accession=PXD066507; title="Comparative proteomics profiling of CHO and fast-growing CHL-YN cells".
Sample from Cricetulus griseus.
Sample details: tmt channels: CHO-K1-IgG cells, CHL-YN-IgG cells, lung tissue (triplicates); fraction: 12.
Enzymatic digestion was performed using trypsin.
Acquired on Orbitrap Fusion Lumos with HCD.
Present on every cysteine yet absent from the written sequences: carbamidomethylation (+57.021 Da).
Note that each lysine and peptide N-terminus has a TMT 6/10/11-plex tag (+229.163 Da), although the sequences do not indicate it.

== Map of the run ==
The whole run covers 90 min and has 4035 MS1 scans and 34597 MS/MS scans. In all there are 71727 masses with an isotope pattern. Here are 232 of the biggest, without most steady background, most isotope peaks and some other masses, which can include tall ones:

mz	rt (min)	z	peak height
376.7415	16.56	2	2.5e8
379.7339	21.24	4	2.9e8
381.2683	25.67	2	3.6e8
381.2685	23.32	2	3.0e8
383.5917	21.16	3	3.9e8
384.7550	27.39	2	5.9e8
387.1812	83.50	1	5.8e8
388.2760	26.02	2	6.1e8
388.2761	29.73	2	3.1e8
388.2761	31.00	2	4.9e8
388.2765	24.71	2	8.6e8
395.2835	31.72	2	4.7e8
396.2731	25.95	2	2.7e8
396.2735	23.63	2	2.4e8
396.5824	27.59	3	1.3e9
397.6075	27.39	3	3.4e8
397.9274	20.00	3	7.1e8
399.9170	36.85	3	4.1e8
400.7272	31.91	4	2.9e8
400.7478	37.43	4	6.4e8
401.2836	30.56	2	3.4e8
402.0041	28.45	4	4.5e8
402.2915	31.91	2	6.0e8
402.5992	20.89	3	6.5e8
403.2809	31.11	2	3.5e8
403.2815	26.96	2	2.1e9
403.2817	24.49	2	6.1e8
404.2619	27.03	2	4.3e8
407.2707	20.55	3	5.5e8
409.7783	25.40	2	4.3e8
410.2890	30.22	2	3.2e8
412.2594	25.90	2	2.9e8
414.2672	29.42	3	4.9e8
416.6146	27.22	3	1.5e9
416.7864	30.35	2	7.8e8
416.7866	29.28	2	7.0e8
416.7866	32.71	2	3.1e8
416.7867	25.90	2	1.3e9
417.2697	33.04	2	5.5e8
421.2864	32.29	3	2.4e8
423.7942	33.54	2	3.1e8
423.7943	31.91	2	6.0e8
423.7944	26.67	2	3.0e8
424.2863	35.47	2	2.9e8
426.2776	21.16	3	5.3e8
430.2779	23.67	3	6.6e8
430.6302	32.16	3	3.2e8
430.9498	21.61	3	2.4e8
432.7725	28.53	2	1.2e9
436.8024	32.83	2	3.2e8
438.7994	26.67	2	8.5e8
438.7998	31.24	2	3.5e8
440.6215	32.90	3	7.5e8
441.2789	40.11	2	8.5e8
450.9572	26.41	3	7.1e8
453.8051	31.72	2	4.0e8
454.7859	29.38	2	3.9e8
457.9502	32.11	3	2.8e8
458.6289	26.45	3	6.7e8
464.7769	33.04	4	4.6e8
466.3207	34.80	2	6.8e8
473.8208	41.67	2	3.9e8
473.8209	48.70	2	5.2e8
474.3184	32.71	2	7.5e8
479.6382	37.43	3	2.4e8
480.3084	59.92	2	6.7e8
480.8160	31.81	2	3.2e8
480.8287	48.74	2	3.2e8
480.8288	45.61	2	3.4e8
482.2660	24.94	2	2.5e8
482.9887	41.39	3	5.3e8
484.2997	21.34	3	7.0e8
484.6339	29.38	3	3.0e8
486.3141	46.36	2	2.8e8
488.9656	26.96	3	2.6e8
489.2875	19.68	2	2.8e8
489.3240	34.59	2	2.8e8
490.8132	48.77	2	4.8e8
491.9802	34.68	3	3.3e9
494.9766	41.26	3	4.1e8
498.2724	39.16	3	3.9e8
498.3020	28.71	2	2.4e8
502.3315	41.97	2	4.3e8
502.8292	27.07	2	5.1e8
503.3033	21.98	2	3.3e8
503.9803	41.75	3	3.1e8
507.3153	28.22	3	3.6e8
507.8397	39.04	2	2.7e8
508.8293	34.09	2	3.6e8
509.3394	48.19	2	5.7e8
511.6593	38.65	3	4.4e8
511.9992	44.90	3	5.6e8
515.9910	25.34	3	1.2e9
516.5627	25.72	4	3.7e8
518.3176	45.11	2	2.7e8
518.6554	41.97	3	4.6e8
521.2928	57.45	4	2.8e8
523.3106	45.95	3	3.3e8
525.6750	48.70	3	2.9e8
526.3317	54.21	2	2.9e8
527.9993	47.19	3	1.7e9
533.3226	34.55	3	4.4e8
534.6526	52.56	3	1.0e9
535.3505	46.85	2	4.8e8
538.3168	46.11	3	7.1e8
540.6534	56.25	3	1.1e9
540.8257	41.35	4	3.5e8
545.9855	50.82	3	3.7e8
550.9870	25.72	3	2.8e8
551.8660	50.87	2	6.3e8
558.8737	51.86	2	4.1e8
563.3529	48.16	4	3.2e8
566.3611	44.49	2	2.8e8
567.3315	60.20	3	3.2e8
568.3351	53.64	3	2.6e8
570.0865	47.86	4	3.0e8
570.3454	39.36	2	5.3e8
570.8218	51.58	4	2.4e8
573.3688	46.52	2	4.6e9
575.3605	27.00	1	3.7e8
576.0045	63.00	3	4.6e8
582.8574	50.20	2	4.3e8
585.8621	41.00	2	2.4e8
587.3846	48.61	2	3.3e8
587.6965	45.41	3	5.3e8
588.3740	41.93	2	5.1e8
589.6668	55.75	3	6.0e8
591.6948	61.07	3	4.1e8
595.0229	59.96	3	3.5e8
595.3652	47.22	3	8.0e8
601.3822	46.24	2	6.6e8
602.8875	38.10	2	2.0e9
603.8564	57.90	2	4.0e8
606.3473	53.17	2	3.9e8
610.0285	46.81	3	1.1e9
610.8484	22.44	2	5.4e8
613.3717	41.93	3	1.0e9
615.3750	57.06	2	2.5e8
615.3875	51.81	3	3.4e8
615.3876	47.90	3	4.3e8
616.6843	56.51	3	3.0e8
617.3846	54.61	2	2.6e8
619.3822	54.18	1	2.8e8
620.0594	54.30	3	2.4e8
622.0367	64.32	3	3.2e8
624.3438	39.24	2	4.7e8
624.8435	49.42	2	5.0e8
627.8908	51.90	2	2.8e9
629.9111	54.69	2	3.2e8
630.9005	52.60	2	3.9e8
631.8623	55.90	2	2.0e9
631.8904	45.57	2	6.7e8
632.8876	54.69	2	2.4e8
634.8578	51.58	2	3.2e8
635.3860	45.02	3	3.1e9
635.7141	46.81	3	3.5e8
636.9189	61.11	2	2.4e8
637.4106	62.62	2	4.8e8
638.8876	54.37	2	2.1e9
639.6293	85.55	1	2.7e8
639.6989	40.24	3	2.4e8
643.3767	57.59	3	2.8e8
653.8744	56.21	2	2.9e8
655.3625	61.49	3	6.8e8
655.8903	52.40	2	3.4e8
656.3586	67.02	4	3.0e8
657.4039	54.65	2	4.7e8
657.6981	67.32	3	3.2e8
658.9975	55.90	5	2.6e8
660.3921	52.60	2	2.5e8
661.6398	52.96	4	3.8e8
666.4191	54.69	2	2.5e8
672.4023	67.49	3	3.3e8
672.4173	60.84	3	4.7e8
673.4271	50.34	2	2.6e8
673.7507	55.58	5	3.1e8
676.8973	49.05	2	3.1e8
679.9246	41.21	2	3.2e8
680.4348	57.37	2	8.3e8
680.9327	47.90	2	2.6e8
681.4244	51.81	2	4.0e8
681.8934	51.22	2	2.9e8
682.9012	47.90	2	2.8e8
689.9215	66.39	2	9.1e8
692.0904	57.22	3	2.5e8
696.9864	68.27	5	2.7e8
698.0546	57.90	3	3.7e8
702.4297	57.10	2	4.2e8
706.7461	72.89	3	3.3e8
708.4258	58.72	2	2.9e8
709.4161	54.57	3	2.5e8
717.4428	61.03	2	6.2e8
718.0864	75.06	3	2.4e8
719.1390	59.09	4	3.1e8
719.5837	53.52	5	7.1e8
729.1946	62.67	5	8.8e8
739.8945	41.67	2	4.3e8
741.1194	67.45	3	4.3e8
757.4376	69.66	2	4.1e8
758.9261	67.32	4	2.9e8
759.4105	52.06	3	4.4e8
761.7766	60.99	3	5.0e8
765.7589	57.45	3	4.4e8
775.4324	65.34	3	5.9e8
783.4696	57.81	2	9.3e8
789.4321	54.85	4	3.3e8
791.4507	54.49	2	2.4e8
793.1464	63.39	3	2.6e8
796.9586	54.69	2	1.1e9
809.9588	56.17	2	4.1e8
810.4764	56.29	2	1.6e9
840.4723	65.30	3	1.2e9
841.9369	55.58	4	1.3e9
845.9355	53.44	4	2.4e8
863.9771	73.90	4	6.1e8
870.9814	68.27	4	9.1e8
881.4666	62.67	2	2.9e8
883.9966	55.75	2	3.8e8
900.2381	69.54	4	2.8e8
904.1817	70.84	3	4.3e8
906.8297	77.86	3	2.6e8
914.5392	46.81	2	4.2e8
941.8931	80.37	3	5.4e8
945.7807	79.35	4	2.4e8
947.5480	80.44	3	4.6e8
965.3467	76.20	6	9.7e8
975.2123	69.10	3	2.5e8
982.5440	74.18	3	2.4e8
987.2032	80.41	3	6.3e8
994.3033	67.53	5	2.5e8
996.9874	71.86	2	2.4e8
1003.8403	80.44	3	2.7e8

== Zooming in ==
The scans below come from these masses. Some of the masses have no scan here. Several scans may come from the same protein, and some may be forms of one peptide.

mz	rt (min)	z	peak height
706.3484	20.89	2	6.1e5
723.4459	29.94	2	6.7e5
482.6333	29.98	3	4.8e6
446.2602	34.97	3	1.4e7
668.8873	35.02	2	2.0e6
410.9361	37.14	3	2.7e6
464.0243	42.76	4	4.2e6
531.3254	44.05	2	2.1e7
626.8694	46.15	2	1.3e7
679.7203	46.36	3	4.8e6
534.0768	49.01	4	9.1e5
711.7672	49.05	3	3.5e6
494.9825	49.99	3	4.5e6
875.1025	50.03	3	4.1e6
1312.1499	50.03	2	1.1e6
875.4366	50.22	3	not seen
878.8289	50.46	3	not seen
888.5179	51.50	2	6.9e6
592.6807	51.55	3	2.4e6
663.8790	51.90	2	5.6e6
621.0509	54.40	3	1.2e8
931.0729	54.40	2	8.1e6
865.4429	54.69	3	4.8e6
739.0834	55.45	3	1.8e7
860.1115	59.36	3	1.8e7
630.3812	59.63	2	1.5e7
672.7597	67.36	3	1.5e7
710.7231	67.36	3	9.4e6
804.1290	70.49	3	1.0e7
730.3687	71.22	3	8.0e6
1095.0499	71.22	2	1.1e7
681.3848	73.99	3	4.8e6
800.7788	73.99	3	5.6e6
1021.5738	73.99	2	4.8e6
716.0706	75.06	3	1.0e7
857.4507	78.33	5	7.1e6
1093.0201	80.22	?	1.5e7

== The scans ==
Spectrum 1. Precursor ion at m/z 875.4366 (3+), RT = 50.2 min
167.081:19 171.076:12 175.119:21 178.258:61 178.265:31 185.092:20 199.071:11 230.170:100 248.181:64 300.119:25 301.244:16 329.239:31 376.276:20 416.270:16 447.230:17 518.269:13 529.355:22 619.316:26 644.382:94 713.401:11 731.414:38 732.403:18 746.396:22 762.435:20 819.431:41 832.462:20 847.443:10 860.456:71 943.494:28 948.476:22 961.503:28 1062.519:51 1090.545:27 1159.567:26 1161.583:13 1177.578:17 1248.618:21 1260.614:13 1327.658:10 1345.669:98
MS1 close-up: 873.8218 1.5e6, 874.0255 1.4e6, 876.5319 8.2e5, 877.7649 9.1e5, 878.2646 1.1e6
Sequence: VSIDSETESTPSVNESITASGQR with an M+1 precursor (99%)
Protein: mRNA cap guanine-N(7) methyltransferase (Rnmt, A0A8C2QPL7)
Fragment ions: 230.170 = tag ion, 1345.669 = y13, 644.382 = b4, 860.456 = b6, 1062.519 = y10, 819.431 = y8, 731.414 = b5, 329.239 = b1, 943.494 = b7-H2O, 961.503 = b7, 1090.545 = b8, 619.316 = y6, 1159.567 = b9-H2O, 529.355 = b3, 948.476 = y9, 1248.618 = y12, 175.119 = y1, 832.462 = a6, 185.092 = internal-PS, 167.081 = internal-PS-H2O, 732.403 = y7, 447.230 = y4, 1177.578 = b9, 416.270 = b2, 301.244 = a1, 518.269 = y5, 1161.583 = y11, 1260.614 = b10-H2O, 713.401 = b5-H2O, 1327.658 = y13-H2O

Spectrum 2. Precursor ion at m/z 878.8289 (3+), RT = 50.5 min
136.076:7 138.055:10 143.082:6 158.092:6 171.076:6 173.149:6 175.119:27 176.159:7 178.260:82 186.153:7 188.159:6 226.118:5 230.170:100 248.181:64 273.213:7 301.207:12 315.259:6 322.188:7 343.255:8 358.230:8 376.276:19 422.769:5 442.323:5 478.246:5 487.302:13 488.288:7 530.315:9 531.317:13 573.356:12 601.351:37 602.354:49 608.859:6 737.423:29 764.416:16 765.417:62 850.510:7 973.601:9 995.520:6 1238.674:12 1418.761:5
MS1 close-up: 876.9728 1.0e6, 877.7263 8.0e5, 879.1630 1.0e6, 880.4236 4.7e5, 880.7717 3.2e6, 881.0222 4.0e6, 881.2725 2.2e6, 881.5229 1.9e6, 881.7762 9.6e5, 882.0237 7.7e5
Sequence: QKEMLQAQMDKEAQIR (90%)
Protein: Stalled ribosome sensor GCN1 (Gcn1, A0A8C2LJ24)
Fragment ions: 230.170 = tag ion, 765.417 = b9-NH3^2, 175.119 = y1, 487.302 = y4, 973.601 = y6, 358.230 = b1, 488.288 = b4^2, 608.859 = b6^2, 158.092 = y1-NH3, 422.769 = b3^2, 1418.761 = y10

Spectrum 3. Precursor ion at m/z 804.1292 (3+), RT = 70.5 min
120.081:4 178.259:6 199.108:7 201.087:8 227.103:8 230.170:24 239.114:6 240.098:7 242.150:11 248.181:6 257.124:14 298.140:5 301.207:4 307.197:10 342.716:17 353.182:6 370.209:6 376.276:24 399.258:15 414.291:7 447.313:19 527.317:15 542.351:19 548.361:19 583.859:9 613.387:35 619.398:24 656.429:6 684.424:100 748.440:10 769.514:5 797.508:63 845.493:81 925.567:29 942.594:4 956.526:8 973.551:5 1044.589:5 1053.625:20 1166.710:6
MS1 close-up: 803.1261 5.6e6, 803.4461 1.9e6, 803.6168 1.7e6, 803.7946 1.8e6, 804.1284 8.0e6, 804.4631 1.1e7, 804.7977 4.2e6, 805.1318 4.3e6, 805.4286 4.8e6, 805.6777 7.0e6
Sequence: ALQAAIQQLAEAQPEATAK (99%)
Protein: Stalled ribosome sensor GCN1 (Gcn1, A0A8C2LJ24)
Fragment ions: 684.424 = b5, 845.493 = y6, 797.508 = b6, 613.387 = b4, 925.567 = b7, 230.170 = tag ion, 619.398 = y4, 376.276 = y1, 1053.625 = b8, 548.361 = y3, 542.351 = b3, 447.313 = y2, 257.124 = internal-QQ, 242.150 = internal-LQ, 748.440 = y5, 227.103 = internal-PE, 956.526 = y7-NH3, 201.087 = internal-AE, 199.108 = internal-PE-CO, 414.291 = b2, 1166.710 = b9, 370.209 = internal-IQQ, 656.429 = a5, 1044.589 = y8, 298.140 = internal-PEA, 769.514 = a6, 973.551 = y7, 301.207 = b1

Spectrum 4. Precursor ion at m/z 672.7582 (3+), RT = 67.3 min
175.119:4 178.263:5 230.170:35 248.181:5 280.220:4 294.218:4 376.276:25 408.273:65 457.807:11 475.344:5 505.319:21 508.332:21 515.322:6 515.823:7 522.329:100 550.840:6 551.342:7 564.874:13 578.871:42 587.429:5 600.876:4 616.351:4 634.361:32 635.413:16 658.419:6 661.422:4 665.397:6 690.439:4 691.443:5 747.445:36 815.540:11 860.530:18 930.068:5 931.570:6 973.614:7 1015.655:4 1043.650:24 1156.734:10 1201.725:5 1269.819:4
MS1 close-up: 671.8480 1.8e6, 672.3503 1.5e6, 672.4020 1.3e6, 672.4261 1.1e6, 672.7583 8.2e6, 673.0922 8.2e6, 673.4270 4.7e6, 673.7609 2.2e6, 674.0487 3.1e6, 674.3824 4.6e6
Sequence: KLDVEIILEEK (99%)
Protein: mRNA cap guanine-N(7) methyltransferase (Rnmt, A0A8C2QPL7)
Fragment ions: 522.329 = b5^2, 408.273 = b3^2, 578.871 = b6^2, 747.445 = y4, 230.170 = tag ion, 634.361 = y3, 376.276 = y1, 1043.650 = b5, 505.319 = y2, 860.530 = y5, 635.413 = b7^2, 815.540 = b3, 457.807 = b4^2, 1156.734 = b6, 973.614 = y6, 1201.725 = y8, 587.429 = b1, 616.351 = y3-H2O, 294.218 = b1^2, 1269.819 = b7, 1015.655 = a5

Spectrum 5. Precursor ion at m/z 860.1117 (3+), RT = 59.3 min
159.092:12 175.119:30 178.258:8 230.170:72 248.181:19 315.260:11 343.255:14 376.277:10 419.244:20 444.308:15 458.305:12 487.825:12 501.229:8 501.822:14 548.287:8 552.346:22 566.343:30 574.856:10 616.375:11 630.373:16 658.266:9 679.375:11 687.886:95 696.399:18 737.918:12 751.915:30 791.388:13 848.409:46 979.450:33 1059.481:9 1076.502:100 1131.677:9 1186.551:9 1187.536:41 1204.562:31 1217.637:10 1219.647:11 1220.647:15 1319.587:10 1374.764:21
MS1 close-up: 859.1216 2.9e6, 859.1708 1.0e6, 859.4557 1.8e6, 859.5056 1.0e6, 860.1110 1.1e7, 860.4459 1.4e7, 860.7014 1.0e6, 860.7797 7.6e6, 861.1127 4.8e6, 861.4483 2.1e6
Sequence: LKNTSEQDQPMGGWEMIR (99%)
Protein: Lamin-B1 (Lmnb1, A0A8C2QNY5)
Fragment ions: 1076.502 = y9, 687.886 = b8^2, 230.170 = tag ion, 848.409 = y7, 1187.536 = y10-NH3, 979.450 = y8, 1204.562 = y10, 751.915 = b9^2, 175.119 = y1, 566.343 = b6^2, 1374.764 = b8, 419.244 = y3, 630.373 = b7^2, 343.255 = b1, 501.822 = b5^2, 791.388 = y6, 458.305 = b4^2, 159.092 = immonium W, 679.375 = b8-NH3^2, 315.260 = a1, 1319.587 = y11, 658.266 = internal-PMGGWE, 1131.677 = b6, 1186.551 = y10-H2O, 1059.481 = y9-NH3, 548.287 = y4

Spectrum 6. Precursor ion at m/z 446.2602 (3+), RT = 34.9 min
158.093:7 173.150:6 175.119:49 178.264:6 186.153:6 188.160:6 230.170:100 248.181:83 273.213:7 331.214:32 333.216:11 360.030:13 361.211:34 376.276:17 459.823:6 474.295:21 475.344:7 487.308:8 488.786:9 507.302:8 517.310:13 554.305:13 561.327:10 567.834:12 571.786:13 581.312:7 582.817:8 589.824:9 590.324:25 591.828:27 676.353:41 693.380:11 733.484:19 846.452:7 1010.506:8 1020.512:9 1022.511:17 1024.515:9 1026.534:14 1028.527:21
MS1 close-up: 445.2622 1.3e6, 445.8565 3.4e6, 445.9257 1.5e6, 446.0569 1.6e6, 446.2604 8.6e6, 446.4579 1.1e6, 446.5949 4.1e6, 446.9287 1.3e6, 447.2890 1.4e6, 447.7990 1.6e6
Sequence: MLSDKER (99%)
Protein: Lamin-B1 (Lmnb1, A0A8C2QNY5)
Fragment ions: 230.170 = tag ion, 175.119 = y1, 676.353 = b4, 361.211 = b1, 331.214 = y3^2, 474.295 = b2, 517.310 = b5^2, 333.216 = a1, 561.327 = b3, 488.786 = y6^2, 158.093 = y1-NH3, 846.452 = y5-NH3

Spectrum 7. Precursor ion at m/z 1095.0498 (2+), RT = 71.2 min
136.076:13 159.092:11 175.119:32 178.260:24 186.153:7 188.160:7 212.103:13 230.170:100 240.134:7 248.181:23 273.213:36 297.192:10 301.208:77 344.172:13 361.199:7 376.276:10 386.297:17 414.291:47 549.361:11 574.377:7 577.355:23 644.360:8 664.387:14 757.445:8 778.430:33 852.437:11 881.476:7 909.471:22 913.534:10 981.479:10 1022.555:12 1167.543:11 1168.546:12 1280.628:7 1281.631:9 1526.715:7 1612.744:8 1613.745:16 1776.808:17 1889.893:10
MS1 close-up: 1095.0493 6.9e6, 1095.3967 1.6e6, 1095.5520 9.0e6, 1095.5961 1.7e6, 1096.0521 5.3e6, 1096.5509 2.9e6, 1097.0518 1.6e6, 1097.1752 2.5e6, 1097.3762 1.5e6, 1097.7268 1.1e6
Sequence: ALYSNMLGEENTYLWR (99%)
Protein: Solute carrier family 25 member 3 (Slc25a3, A0A8C2M651)
Fragment ions: 230.170 = tag ion, 301.208 = b1, 414.291 = b2, 273.213 = a1, 778.430 = b5, 175.119 = y1, 577.355 = b3, 909.471 = b6, 386.297 = a2, 1613.745 = y13 M+1, 664.387 = b4, 136.076 = immonium Y, 344.172 = y2-NH3, 1022.555 = b7, 1168.546 = y9 M+1, 852.437 = y6, 1167.543 = y9, 549.361 = a3, 159.092 = immonium W, 981.479 = y7, 1281.631 = y10 M+1, 1612.744 = y13, 881.476 = a6, 1280.628 = y10, 361.199 = y2

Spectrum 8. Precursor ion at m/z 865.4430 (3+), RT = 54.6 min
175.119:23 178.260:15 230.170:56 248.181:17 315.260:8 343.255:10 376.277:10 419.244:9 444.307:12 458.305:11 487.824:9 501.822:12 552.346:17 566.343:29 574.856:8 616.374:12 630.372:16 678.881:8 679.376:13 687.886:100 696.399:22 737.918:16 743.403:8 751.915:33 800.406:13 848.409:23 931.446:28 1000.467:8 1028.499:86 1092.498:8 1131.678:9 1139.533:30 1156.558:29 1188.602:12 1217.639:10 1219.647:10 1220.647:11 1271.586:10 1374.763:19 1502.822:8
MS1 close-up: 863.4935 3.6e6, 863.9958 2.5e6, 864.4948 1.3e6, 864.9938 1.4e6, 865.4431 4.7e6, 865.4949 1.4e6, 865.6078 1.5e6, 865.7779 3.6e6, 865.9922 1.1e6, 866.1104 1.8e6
Compared with scan 5, the neutral mass is about 15.99 Da heavier. The peaks in common include scan 5's b6^2, b7^2, b8, b8^2, b9^2, y1, y3 and y7. Shifted by that mass: that scan's y9 to 1092.498.
Sequence: LKNTSEQDQPM(+15.99)GGWEMIR (99%)
Protein: Lamin-B1 (Lmnb1, A0A8C2QNY5)
Fragment ions: 687.886 = b8^2, 1028.499 = y9-CH4SO, 230.170 = tag ion, 751.915 = b9^2, 1156.558 = y10-CH4SO, 566.343 = b6^2, 931.446 = y8-CH4SO, 175.119 = y1, 848.409 = y7, 1374.763 = b8, 630.372 = b7^2, 679.376 = b8-NH3^2, 501.822 = b5^2, 458.305 = b4^2, 343.255 = b1, 1271.586 = y11-CH4SO, 419.244 = y3, 1131.678 = b6, 1092.498 = y9, 678.881 = b8-H2O^2, 315.260 = a1, 1502.822 = b9, 743.403 = b9-NH3^2

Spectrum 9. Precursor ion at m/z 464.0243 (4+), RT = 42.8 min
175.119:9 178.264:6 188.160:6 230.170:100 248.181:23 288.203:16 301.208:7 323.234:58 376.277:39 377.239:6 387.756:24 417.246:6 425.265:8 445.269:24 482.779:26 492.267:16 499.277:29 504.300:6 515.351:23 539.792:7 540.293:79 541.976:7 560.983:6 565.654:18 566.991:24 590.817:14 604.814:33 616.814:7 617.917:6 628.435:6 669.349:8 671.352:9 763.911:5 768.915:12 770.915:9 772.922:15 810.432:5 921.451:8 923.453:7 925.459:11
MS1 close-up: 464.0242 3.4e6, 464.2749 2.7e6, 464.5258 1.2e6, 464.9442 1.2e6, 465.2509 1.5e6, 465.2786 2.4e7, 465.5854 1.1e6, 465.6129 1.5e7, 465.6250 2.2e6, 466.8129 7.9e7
Sequence: FDKDDEIRK (99%)
Protein: Stalled ribosome sensor GCN1 (Gcn1, A0A8C2LJ24)
Fragment ions: 230.170 = tag ion, 540.293 = b5^2, 323.234 = y3^2, 376.277 = y1, 604.814 = b6^2, 482.779 = b4^2, 387.756 = y4^2, 445.269 = y5^2, 515.351 = y2-NH3, 492.267 = b2, 425.265 = b3^2, 628.435 = y3-NH3, 377.239 = b1

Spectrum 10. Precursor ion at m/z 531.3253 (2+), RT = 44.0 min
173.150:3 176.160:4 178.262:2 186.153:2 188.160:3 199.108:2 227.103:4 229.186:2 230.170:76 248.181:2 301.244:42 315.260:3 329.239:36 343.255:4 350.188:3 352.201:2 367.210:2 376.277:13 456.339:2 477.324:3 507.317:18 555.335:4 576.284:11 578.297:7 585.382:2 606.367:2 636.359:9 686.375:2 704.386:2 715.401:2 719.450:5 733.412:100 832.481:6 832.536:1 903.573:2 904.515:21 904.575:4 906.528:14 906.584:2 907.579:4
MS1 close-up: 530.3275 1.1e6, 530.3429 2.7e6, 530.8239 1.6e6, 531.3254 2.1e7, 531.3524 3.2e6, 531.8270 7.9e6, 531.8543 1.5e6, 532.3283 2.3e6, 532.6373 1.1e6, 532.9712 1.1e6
Sequence: no peptide assigned

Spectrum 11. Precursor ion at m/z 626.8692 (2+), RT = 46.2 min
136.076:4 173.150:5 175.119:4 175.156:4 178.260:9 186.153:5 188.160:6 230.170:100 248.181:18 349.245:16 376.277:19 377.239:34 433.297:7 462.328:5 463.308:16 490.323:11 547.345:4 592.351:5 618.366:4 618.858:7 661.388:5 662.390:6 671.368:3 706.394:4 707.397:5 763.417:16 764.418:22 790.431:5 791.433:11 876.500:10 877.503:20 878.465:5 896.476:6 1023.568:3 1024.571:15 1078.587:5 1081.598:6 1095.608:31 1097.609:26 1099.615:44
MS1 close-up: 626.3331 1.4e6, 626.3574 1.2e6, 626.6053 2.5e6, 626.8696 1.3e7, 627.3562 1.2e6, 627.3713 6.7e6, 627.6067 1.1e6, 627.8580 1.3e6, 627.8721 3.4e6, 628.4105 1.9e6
Sequence: FIGNESK (99%)
Protein: Stalled ribosome sensor GCN1 (Gcn1, A0A8C2LJ24)
Fragment ions: 230.170 = tag ion, 377.239 = b1, 376.277 = y1, 763.417 = y5, 349.245 = a1, 463.308 = y2, 490.323 = b2, 876.500 = y6, 790.431 = b5, 592.351 = y3, 661.388 = b4, 462.328 = a2, 547.345 = b3, 706.394 = y4

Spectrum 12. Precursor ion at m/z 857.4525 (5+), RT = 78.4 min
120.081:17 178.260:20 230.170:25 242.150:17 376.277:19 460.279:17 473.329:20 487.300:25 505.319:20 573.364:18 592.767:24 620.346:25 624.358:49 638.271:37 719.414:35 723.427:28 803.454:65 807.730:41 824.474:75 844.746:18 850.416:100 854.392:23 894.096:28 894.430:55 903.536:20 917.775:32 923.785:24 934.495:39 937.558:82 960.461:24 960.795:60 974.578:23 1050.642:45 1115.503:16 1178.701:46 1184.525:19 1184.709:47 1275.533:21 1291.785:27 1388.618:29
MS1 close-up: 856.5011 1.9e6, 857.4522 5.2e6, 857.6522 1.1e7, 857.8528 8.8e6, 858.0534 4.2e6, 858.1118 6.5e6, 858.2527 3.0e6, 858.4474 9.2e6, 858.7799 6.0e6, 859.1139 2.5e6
Sequence: MVLTEMPYHSKEEEEEQMAQILQILTVHAQLR (99%)
Protein: Stalled ribosome sensor GCN1 (Gcn1, A0A8C2LJ24)
Fragment ions: 850.416 = b17^3, 937.558 = y8, 824.474 = y7, 803.454 = b5, 960.795 = b20^3 M+1, 894.430 = b18^3 M+1, 624.358 = y5, 1178.701 = y10, 1050.642 = y9, 807.730 = b16^3, 934.495 = b6, 917.775 = b19^3, 894.096 = b18^3, 723.427 = y6, 1291.785 = y11, 230.170 = tag ion, 487.300 = y4, 960.461 = b20^3, 573.364 = b3, 460.279 = b2, 242.150 = internal-QI

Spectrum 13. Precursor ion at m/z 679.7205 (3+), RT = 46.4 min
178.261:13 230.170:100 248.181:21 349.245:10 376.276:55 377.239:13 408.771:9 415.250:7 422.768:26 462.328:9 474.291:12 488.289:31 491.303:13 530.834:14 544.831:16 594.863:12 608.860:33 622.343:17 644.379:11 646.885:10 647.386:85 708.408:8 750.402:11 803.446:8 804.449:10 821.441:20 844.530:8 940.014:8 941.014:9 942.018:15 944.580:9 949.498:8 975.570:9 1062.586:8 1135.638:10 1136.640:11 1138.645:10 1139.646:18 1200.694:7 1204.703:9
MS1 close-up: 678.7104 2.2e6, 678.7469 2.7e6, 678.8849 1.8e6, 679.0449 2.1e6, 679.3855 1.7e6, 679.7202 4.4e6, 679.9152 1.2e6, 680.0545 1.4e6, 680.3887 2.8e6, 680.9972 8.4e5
Against scan 2, the neutral mass is about 597.33 Da lighter. The peaks in common include scan 2's b3^2, b4^2 and b6^2. Moved by the same mass: that scan's y6 to 376.276 (y1 here), y10 to 821.441 (y5 here).
Sequence: QKEMLQAQMDK (99%)
Protein: Stalled ribosome sensor GCN1 (Gcn1, A0A8C2LJ24)
Fragment ions: 230.170 = tag ion, 376.276 = y1, 608.860 = b6^2, 488.289 = b4^2, 422.768 = b3^2, 821.441 = y5, 622.343 = y3, 544.831 = b5^2, 491.303 = y2, 644.379 = b7^2, 750.402 = y4, 349.245 = b2-H2O^2, 975.570 = b4, 708.408 = b8^2, 844.530 = b3, 1062.586 = y7, 949.498 = y6

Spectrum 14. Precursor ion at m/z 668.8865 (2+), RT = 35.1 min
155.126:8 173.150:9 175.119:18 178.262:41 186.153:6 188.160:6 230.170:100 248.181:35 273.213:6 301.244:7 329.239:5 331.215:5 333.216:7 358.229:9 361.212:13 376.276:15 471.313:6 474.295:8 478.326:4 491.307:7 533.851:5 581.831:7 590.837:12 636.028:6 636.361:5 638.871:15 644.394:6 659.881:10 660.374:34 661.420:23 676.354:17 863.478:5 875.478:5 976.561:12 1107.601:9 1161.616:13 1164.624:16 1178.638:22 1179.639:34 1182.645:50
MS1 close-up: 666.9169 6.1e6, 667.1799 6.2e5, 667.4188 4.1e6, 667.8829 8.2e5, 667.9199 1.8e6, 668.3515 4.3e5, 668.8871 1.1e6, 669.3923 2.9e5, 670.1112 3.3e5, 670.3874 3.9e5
Same neutral mass as scan 6, in a different charge state and at about the same time. The peaks in common include that scan's b1, b2, b4 and y1.
Sequence: MLSDKER (95%)
Protein: Lamin-B1 (Lmnb1, A0A8C2QNY5)
Fragment ions: 230.170 = tag ion, 660.374 = precursor-NH3^2, 661.420 = y3, 175.119 = y1, 676.354 = b4, 361.212 = b1, 976.561 = y6, 659.881 = precursor-H2O^2, 474.295 = b2, 333.216 = a1, 581.831 = b6^2, 644.394 = y3-NH3, 863.478 = y5

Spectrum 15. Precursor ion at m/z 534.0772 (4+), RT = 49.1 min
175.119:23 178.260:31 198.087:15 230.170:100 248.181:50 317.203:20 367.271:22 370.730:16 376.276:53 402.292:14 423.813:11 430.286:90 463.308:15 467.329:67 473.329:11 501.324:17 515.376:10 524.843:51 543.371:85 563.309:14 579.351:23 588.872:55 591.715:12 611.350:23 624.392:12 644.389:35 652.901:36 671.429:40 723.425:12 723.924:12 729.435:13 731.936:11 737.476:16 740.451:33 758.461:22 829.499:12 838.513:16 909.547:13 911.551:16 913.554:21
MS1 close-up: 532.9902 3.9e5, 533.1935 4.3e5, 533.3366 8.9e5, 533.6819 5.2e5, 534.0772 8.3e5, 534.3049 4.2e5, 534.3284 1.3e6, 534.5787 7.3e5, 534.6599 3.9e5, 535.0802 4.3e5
Sequence: SIIQSAQQDSIKK (99%)
Protein: Stalled ribosome sensor GCN1 (Gcn1, A0A8C2LJ24)
Fragment ions: 230.170 = tag ion, 430.286 = b2, 543.371 = b3, 467.329 = y4^2, 588.872 = y6^2, 376.276 = y1, 524.843 = y5^2, 671.429 = b4, 652.901 = y7^2, 644.389 = y7-NH3^2, 740.451 = b5-H2O, 758.461 = b5, 367.271 = y2^2, 317.203 = b1, 402.292 = a2, 723.924 = y9-NH3^2 M+1, 829.499 = b6, 723.425 = y9-NH3^2, 731.936 = y9^2, 423.813 = y3^2, 515.376 = a3

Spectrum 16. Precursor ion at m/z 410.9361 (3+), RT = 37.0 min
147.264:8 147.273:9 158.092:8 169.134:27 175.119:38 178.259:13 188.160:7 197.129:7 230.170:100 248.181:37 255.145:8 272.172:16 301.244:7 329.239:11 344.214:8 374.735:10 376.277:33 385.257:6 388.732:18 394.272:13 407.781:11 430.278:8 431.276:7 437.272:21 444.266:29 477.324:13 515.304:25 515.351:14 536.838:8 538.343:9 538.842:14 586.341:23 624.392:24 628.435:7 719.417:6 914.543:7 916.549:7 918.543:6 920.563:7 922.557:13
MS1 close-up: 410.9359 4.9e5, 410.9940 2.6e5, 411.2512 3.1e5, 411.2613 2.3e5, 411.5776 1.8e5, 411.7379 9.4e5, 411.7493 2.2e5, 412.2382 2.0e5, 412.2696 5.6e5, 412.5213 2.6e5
Sequence: VDAAIRK (95%)
Protein: Stalled ribosome sensor GCN1 (Gcn1, A0A8C2LJ24)
Fragment ions: 230.170 = tag ion, 376.277 = y1, 444.266 = b2, 515.304 = b3, 586.341 = b4, 515.351 = y2-NH3, 394.272 = y5^2, 329.239 = b1, 301.244 = a1, 628.435 = y3-NH3

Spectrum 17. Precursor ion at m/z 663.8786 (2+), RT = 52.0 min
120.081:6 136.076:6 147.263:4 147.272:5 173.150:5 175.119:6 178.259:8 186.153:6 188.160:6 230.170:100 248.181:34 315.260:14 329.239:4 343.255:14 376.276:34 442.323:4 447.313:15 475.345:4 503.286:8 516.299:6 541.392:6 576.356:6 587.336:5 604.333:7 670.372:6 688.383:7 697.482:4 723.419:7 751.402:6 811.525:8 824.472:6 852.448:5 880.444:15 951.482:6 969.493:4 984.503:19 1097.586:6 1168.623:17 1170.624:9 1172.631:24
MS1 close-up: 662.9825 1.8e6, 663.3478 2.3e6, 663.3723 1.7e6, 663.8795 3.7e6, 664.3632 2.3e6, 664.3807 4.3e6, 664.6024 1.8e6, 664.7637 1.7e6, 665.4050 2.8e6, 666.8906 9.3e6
Sequence: ICTFEAK (99%)
Protein: EPM2A-interacting protein 1 (Epm2aip1, G3HTA6)
Fragment ions: 230.170 = tag ion, 376.276 = y1, 984.503 = y6, 880.444 = b5, 447.313 = y2, 343.255 = b1, 315.260 = a1, 503.286 = b2, 723.419 = y4, 604.333 = b3, 824.472 = y5, 751.402 = b4, 120.081 = immonium F, 576.356 = y3, 951.482 = b6, 852.448 = a5

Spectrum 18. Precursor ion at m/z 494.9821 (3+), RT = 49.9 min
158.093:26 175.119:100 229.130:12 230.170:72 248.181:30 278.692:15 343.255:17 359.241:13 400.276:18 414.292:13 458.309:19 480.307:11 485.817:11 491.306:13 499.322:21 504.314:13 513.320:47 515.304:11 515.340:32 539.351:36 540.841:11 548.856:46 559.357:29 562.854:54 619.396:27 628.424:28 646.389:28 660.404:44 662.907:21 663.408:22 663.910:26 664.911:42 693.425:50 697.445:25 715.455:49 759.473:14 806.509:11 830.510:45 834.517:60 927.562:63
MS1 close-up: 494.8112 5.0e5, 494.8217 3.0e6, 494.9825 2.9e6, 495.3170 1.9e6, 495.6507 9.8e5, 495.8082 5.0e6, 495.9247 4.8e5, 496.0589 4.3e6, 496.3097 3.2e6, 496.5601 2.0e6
Sequence: GIRPGLTTVLAR (99%)
Protein: DnaJ homolog subfamily C member 11 (Dnajc11, A0A9J7FBL4)
Fragment ions: 175.119 = y1, 230.170 = tag ion, 927.562 = y9, 562.854 = b9^2, 693.425 = b5-NH3, 513.320 = b8^2, 830.510 = y8, 660.404 = y6, 539.351 = b3-NH3, 559.357 = y5, 619.396 = b10^2, 158.093 = y1-NH3, 458.309 = y4, 400.276 = b2, 278.692 = b3^2, 504.314 = b8-H2O^2, 359.241 = y3, 229.130 = y2-NH3, 806.509 = b6-NH3

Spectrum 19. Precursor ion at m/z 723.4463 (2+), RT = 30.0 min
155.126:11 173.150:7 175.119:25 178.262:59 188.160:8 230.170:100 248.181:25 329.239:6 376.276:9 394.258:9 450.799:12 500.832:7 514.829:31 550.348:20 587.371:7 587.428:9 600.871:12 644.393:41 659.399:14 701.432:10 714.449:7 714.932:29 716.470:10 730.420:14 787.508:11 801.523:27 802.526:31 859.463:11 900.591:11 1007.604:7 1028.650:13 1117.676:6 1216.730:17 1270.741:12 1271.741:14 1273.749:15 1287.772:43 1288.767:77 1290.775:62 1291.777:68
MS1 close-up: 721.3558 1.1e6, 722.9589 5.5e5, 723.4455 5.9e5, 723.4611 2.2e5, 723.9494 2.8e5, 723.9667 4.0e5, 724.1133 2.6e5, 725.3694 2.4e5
Sequence: KEAIQATAR (99%)
Protein: Aspartyl aminopeptidase (Dnpep, A0A9J7F7L7)
Fragment ions: 230.170 = tag ion, 514.829 = b5^2, 714.932 = precursor-NH3^2, 175.119 = y1, 550.348 = b6^2, 730.420 = y7, 1028.650 = b5, 450.799 = b4^2, 600.871 = b7^2, 787.508 = b3, 859.463 = y8, 900.591 = b4, 716.470 = b2, 587.428 = b1

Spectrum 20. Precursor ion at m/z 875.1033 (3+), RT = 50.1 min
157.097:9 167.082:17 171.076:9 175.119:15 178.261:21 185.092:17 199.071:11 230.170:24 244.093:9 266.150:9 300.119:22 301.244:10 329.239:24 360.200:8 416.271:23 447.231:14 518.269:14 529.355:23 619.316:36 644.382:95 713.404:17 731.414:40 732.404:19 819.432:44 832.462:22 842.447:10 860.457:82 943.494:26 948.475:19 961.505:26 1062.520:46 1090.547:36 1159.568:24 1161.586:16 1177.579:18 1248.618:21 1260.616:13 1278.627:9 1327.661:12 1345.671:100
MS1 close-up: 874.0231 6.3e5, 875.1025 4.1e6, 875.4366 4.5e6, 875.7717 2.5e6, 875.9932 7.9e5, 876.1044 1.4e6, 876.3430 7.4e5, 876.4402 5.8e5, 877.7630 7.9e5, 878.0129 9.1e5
Sequence: VSIDSETESTPSVNESITASGQR (99%)
Protein: mRNA cap guanine-N(7) methyltransferase (Rnmt, A0A8C2QPL7)
Fragment ions: 1345.671 = y13, 644.382 = b4, 860.457 = b6, 1062.520 = y10, 819.432 = y8, 731.414 = b5, 619.316 = y6, 1090.547 = b8, 961.505 = b7, 943.494 = b7-H2O, 329.239 = b1, 230.170 = tag ion, 1159.568 = b9-H2O, 416.271 = b2, 529.355 = b3, 832.462 = a6, 1248.618 = y12, 948.475 = y9, 732.404 = y7, 1177.579 = b9, 185.092 = internal-PS, 713.404 = b5-H2O, 167.082 = internal-PS-H2O, 1161.586 = y11, 175.119 = y1, 447.231 = y4, 518.269 = y5, 1260.616 = b10-H2O, 1327.661 = y13-H2O, 842.447 = b6-H2O, 301.244 = a1, 157.097 = internal-PS-CO, 244.093 = internal-NE, 1278.627 = b10, 360.200 = y3

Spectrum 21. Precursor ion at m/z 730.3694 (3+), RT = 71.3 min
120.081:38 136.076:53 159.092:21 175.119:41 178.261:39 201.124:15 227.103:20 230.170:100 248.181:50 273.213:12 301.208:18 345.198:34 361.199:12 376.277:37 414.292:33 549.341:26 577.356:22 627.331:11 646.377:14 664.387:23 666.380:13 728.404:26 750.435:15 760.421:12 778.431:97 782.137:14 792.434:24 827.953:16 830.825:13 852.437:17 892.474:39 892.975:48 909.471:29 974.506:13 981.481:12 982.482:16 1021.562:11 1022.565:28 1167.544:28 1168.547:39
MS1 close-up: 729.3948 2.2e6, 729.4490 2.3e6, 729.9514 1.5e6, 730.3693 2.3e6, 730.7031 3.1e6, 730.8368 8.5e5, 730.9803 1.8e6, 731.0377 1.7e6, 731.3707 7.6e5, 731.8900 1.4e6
Same neutral mass as scan 7, in a different charge state and at about the same time. Shared peaks include that scan's b4, b5, b6, y1, y2, y6, y7 and y9.
Sequence: ALYSNMLGEENTYLWR (99%)
Protein: Solute carrier family 25 member 3 (Slc25a3, A0A8C2M651)
Fragment ions: 230.170 = tag ion, 778.431 = b5, 136.076 = immonium Y, 175.119 = y1, 1168.547 = y9 M+1, 414.292 = b2, 909.471 = b6, 1167.544 = y9, 664.387 = b4, 577.356 = b3, 159.092 = immonium W, 301.208 = b1, 852.437 = y6, 750.435 = a5, 646.377 = b4-H2O, 760.421 = b5-H2O, 273.213 = a1, 981.481 = y7, 361.199 = y2

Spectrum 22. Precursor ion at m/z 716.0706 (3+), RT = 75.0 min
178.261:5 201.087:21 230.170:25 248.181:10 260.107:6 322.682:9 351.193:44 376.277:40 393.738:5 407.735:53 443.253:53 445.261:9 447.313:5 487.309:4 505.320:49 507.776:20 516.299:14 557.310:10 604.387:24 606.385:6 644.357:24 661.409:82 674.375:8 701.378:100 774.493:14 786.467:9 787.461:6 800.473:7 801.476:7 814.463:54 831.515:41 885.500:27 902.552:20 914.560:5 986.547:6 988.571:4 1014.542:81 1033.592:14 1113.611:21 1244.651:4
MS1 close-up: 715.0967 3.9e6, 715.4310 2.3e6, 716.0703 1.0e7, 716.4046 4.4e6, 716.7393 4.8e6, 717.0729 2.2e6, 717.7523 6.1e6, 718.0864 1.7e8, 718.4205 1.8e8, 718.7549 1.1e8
Sequence: SGAAQGLAEVMAGLGVEK (99%)
Protein: Stalled ribosome sensor GCN1 (Gcn1, A0A8C2LJ24)
Fragment ions: 701.378 = b6, 661.409 = y4, 1014.542 = b9, 814.463 = b7, 505.320 = y2, 831.515 = y6, 376.277 = y1, 885.500 = b8, 230.170 = tag ion, 604.387 = y3, 644.357 = b5, 201.087 = internal-AE, 1113.611 = b10, 902.552 = y7, 774.493 = y5, 1033.592 = y8, 516.299 = b4, 786.467 = a7, 445.261 = b3, 986.547 = a9, 260.107 = internal-MAG, 1244.651 = b11, 487.309 = y2-H2O

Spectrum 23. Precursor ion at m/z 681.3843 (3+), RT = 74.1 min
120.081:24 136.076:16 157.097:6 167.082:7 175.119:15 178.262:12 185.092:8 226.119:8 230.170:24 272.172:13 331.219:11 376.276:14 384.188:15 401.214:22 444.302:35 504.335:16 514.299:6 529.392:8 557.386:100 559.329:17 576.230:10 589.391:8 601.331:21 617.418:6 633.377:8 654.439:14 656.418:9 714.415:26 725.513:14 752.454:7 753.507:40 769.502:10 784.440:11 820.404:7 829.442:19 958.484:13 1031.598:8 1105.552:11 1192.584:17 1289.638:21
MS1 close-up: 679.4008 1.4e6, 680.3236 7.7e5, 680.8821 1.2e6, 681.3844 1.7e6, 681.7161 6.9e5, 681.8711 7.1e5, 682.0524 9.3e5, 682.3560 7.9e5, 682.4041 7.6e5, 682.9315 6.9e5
Sequence: TLLPVPSFEDISIPER (99%)
Protein: Large ribosomal subunit protein uL16m (Mrpl16, A0A8C2LCG2)
Fragment ions: 557.386 = b3, 753.507 = b5, 444.302 = b2, 714.415 = y6, 120.081 = immonium F, 230.170 = tag ion, 401.214 = y3, 1289.638 = y11, 601.331 = y5, 829.442 = y7, 1192.584 = y10, 384.188 = y3-NH3, 175.119 = y1, 725.513 = a5, 654.439 = b4, 958.484 = y8, 1105.552 = y9, 331.219 = b1, 576.230 = internal-PSFED, 185.092 = internal-PS, 529.392 = a3, 167.082 = internal-PS-H2O, 157.097 = internal-PS-CO, 514.299 = y4

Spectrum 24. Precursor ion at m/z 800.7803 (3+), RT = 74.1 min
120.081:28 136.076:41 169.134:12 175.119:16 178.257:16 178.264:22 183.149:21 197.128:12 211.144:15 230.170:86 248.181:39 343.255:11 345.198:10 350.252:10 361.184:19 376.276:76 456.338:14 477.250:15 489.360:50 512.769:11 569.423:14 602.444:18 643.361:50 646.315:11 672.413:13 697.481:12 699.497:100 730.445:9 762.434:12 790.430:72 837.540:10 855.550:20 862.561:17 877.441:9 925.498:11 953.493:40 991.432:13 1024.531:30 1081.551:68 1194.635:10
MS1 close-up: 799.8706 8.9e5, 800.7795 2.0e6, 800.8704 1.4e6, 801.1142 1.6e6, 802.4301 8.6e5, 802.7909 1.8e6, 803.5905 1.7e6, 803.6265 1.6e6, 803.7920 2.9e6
Sequence: DLGQFYAGLSGEAYPIIK (99%)
Protein: EPM2A-interacting protein 1 (Epm2aip1, G3HTA6)
Fragment ions: 699.497 = y4, 230.170 = tag ion, 376.276 = y1, 790.430 = b5, 1081.551 = b8, 643.361 = b4, 489.360 = y2, 136.076 = immonium Y, 953.493 = b6, 1024.531 = b7, 120.081 = immonium F, 183.149 = internal-PI-CO, 602.444 = y3, 862.561 = y5, 211.144 = internal-PI, 762.434 = a5, 925.498 = a6, 1194.635 = b9, 345.198 = b1, 350.252 = y4^2
Further peaks fit a co-eluting peptide: ILLQGTPVVQMTEDAVDGER (3+), giving 175.119 = y1, 361.184 = y3, 456.338 = b2, 569.423 = b3, 646.315 = y6, 697.481 = b4, 855.550 = b6, 991.432 = y9

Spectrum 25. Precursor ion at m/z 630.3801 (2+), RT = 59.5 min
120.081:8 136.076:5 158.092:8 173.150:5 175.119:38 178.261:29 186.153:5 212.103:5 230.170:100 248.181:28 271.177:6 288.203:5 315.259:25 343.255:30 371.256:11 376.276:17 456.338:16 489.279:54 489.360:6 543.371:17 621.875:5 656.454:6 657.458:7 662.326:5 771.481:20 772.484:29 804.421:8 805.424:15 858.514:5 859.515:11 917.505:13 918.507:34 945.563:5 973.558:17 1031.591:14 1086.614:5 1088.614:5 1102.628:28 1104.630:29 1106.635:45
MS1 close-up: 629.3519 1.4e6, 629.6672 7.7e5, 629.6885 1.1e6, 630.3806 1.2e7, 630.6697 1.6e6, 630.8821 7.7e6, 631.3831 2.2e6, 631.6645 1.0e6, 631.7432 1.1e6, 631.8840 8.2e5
Sequence: ILSIDSNLR (99%)
Protein: EPM2A-interacting protein 1 (Epm2aip1, G3HTA6)
Fragment ions: 230.170 = tag ion, 489.279 = y4, 175.119 = y1, 343.255 = b1, 315.259 = a1, 771.481 = b5, 543.371 = b3, 456.338 = b2, 917.505 = y8, 804.421 = y7, 158.092 = y1-NH3, 271.177 = y2-NH3, 656.454 = b4, 858.514 = b6, 288.203 = y2

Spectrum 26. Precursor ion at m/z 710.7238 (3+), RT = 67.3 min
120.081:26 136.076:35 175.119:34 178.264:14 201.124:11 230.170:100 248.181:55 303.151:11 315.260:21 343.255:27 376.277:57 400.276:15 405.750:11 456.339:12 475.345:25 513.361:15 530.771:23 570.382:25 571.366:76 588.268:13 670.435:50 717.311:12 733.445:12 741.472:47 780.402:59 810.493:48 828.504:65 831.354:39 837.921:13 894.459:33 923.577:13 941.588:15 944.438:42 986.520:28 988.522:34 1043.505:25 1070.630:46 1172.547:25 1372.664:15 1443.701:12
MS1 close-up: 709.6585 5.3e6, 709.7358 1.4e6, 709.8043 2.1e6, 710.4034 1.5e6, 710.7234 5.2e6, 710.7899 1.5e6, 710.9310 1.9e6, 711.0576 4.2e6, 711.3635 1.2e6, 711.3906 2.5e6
Sequence: ILDVASLEVLNECNRR (99%)
Protein: Stalled ribosome sensor GCN1 (Gcn1, A0A8C2LJ24)
Fragment ions: 230.170 = tag ion, 571.366 = b3, 828.504 = b6, 780.402 = y13^2, 670.435 = b4, 810.493 = b6-H2O, 741.472 = b5, 1070.630 = b8, 944.438 = y7-NH3, 831.354 = y6-NH3, 175.119 = y1, 894.459 = y15^2, 343.255 = b1, 1172.547 = y9-NH3, 1043.505 = y8-NH3, 530.771 = y8^2, 315.260 = a1, 941.588 = b7, 1372.664 = y11-NH3, 923.577 = b7-H2O, 588.268 = y4-NH3, 837.921 = y14^2, 1443.701 = y12-NH3, 456.339 = b2, 717.311 = y5-NH3, 303.151 = y4^2, 201.124 = internal-SL

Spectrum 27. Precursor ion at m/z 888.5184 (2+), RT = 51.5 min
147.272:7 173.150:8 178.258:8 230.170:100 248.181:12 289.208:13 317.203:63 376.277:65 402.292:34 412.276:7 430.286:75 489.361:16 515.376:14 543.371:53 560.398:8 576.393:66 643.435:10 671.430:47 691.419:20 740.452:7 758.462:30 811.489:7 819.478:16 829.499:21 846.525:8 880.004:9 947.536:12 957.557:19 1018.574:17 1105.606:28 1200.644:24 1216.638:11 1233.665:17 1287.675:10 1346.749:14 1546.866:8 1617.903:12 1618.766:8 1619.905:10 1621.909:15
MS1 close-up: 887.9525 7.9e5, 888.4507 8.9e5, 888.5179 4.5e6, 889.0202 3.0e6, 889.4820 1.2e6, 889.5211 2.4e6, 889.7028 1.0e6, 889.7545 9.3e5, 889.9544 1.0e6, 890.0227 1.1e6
Relative to scan 15, this peptide measures about 357.26 Da lighter. The peaks in common include scan 15's b1, b2, b3, b4, b5, b6 and y1.
Sequence: SIIQSAQQDSIK (99%)
Protein: Stalled ribosome sensor GCN1 (Gcn1, A0A8C2LJ24)
Fragment ions: 230.170 = tag ion, 430.286 = b2, 576.393 = y3, 376.277 = y1, 317.203 = b1, 543.371 = b3, 671.430 = b4, 402.292 = a2, 758.462 = b5, 1105.606 = y8, 1200.644 = b9, 829.499 = b6, 691.419 = y4, 957.557 = b7, 1018.574 = y7, 1233.665 = y9, 819.478 = y5, 489.361 = y2, 515.376 = a3, 1346.749 = y10, 289.208 = a1, 947.536 = y6, 1216.638 = y9-NH3, 643.435 = a4, 1287.675 = b10, 880.004 = precursor-NH3^2, 412.276 = b2-H2O, 740.452 = b5-H2O, 811.489 = b6-H2O

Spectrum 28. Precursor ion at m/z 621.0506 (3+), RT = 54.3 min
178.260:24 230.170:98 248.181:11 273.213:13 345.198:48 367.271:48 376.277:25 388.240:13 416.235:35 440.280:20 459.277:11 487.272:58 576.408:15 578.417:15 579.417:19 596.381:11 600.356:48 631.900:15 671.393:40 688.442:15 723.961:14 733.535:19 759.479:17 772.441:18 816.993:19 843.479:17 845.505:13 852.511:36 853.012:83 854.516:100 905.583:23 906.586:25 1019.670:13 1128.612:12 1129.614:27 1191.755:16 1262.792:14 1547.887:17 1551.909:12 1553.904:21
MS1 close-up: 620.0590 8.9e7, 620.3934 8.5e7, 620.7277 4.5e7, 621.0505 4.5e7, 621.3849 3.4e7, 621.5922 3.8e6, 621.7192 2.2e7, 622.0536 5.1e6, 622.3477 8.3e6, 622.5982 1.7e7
Sequence: DAALATALGDKK (99%)
Protein: Lamin-B1 (Lmnb1, A0A8C2QNY5)
Fragment ions: 230.170 = tag ion, 487.272 = b3, 367.271 = y2^2, 600.356 = b4, 345.198 = b1, 671.393 = b5, 416.235 = b2, 376.277 = y1, 906.586 = y4 M+1, 905.583 = y4, 733.535 = y2, 772.441 = b6, 843.479 = b7, 388.240 = a2, 1128.612 = b10, 459.277 = a3

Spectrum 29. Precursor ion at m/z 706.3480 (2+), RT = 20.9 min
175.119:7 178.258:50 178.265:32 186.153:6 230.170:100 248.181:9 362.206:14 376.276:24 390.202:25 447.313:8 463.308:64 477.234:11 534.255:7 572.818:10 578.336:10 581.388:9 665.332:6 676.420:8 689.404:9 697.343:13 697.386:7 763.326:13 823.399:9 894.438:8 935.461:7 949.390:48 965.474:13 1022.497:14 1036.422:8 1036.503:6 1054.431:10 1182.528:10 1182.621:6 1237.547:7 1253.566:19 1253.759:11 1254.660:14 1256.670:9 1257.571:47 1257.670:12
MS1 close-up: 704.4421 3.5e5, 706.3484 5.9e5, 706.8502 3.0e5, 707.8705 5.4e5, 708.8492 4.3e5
Sequence: CSGGDGADSK (99%)
Protein: mRNA cap guanine-N(7) methyltransferase (Rnmt, A0A8C2QPL7)
Fragment ions: 230.170 = tag ion, 463.308 = y2, 949.390 = b8, 390.202 = b1, 376.276 = y1, 1022.497 = y9, 362.206 = a1, 763.326 = b6, 697.343 = precursor-H2O^2, 477.234 = b2, 578.336 = y3, 1036.422 = b9, 935.461 = y8, 534.255 = b3

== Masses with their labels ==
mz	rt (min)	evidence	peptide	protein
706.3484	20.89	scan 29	CSGGDGADSK	Rnmt
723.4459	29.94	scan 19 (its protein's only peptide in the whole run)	KEAIQATAR	Dnpep (rests on one peptide)
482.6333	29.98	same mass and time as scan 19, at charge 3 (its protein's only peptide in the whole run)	KEAIQATAR	Dnpep (rests on one peptide)
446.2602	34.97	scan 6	MLSDKER	Lmnb1
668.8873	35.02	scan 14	MLSDKER	Lmnb1
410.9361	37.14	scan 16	VDAAIRK	Gcn1
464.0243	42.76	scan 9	FDKDDEIRK	Gcn1
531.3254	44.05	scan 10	unknown	-
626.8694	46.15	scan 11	FIGNESK	Gcn1
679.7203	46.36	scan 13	QKEMLQAQMDK	Gcn1
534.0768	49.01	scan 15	SIIQSAQQDSIKK	Gcn1
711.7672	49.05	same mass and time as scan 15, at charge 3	SIIQSAQQDSIKK	Gcn1
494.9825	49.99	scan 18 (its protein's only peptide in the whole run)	GIRPGLTTVLAR	Dnajc11 (rests on one peptide)
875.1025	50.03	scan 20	VSIDSETESTPSVNESITASGQR	Rnmt
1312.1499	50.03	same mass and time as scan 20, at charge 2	VSIDSETESTPSVNESITASGQR	Rnmt
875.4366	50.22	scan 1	VSIDSETESTPSVNESITASGQR with an M+1 precursor	Rnmt
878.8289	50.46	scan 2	QKEMLQAQMDKEAQIR	Gcn1
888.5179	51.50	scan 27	SIIQSAQQDSIK	Gcn1
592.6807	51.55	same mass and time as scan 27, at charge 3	SIIQSAQQDSIK	Gcn1
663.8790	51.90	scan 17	ICTFEAK	Epm2aip1
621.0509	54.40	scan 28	DAALATALGDKK	Lmnb1
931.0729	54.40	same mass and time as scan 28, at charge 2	DAALATALGDKK	Lmnb1
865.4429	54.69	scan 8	LKNTSEQDQPM(+15.99)GGWEMIR	Lmnb1
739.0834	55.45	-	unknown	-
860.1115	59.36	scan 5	LKNTSEQDQPMGGWEMIR	Lmnb1
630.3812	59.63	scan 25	ILSIDSNLR	Epm2aip1
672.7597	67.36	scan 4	KLDVEIILEEK	Rnmt
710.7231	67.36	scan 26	ILDVASLEVLNECNRR	Gcn1
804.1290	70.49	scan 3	ALQAAIQQLAEAQPEATAK	Gcn1
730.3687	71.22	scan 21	ALYSNMLGEENTYLWR	Slc25a3
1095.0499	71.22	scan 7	ALYSNMLGEENTYLWR	Slc25a3
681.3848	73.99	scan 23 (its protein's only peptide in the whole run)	TLLPVPSFEDISIPER	Mrpl16 (rests on one peptide)
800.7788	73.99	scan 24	DLGQFYAGLSGEAYPIIK	Epm2aip1
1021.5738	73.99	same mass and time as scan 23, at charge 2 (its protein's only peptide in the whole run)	TLLPVPSFEDISIPER	Mrpl16 (rests on one peptide)
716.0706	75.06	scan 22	SGAAQGLAEVMAGLGVEK	Gcn1
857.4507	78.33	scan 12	MVLTEMPYHSKEEEEEQMAQILQILTVHAQLR	Gcn1
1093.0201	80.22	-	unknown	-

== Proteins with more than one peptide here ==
- Scans 1, 4, 20 and 29: 3 peptides of mRNA cap guanine-N(7) methyltransferase (Rnmt, A0A8C2QPL7). These scans cover residues 20-42 and 83-103 of its 458 residues.
- Scans 2, 3, 9, 11, 12, 13, 15, 16, 22, 26 and 27: 11 peptides of Stalled ribosome sensor GCN1 (Gcn1, A0A8C2LJ24). These scans cover residues 69-87, 777-789, 830-845, 987-1018, 1136-1144, 1715-1732, 2242-2248, 2420-2426 and 2636-2651 of its 2672 residues.
- Scans 5, 6, 8, 14 and 28: 3 peptides of Lamin-B1 (Lmnb1, A0A8C2QNY5). These scans cover residues 146-157, 338-344 and 456-473 of its 587 residues.
- Scans 17, 24 and 25: 3 peptides of EPM2A-interacting protein 1 (Epm2aip1, G3HTA6). These scans cover residues 155-163, 413-419 and 525-542 of its 606 residues.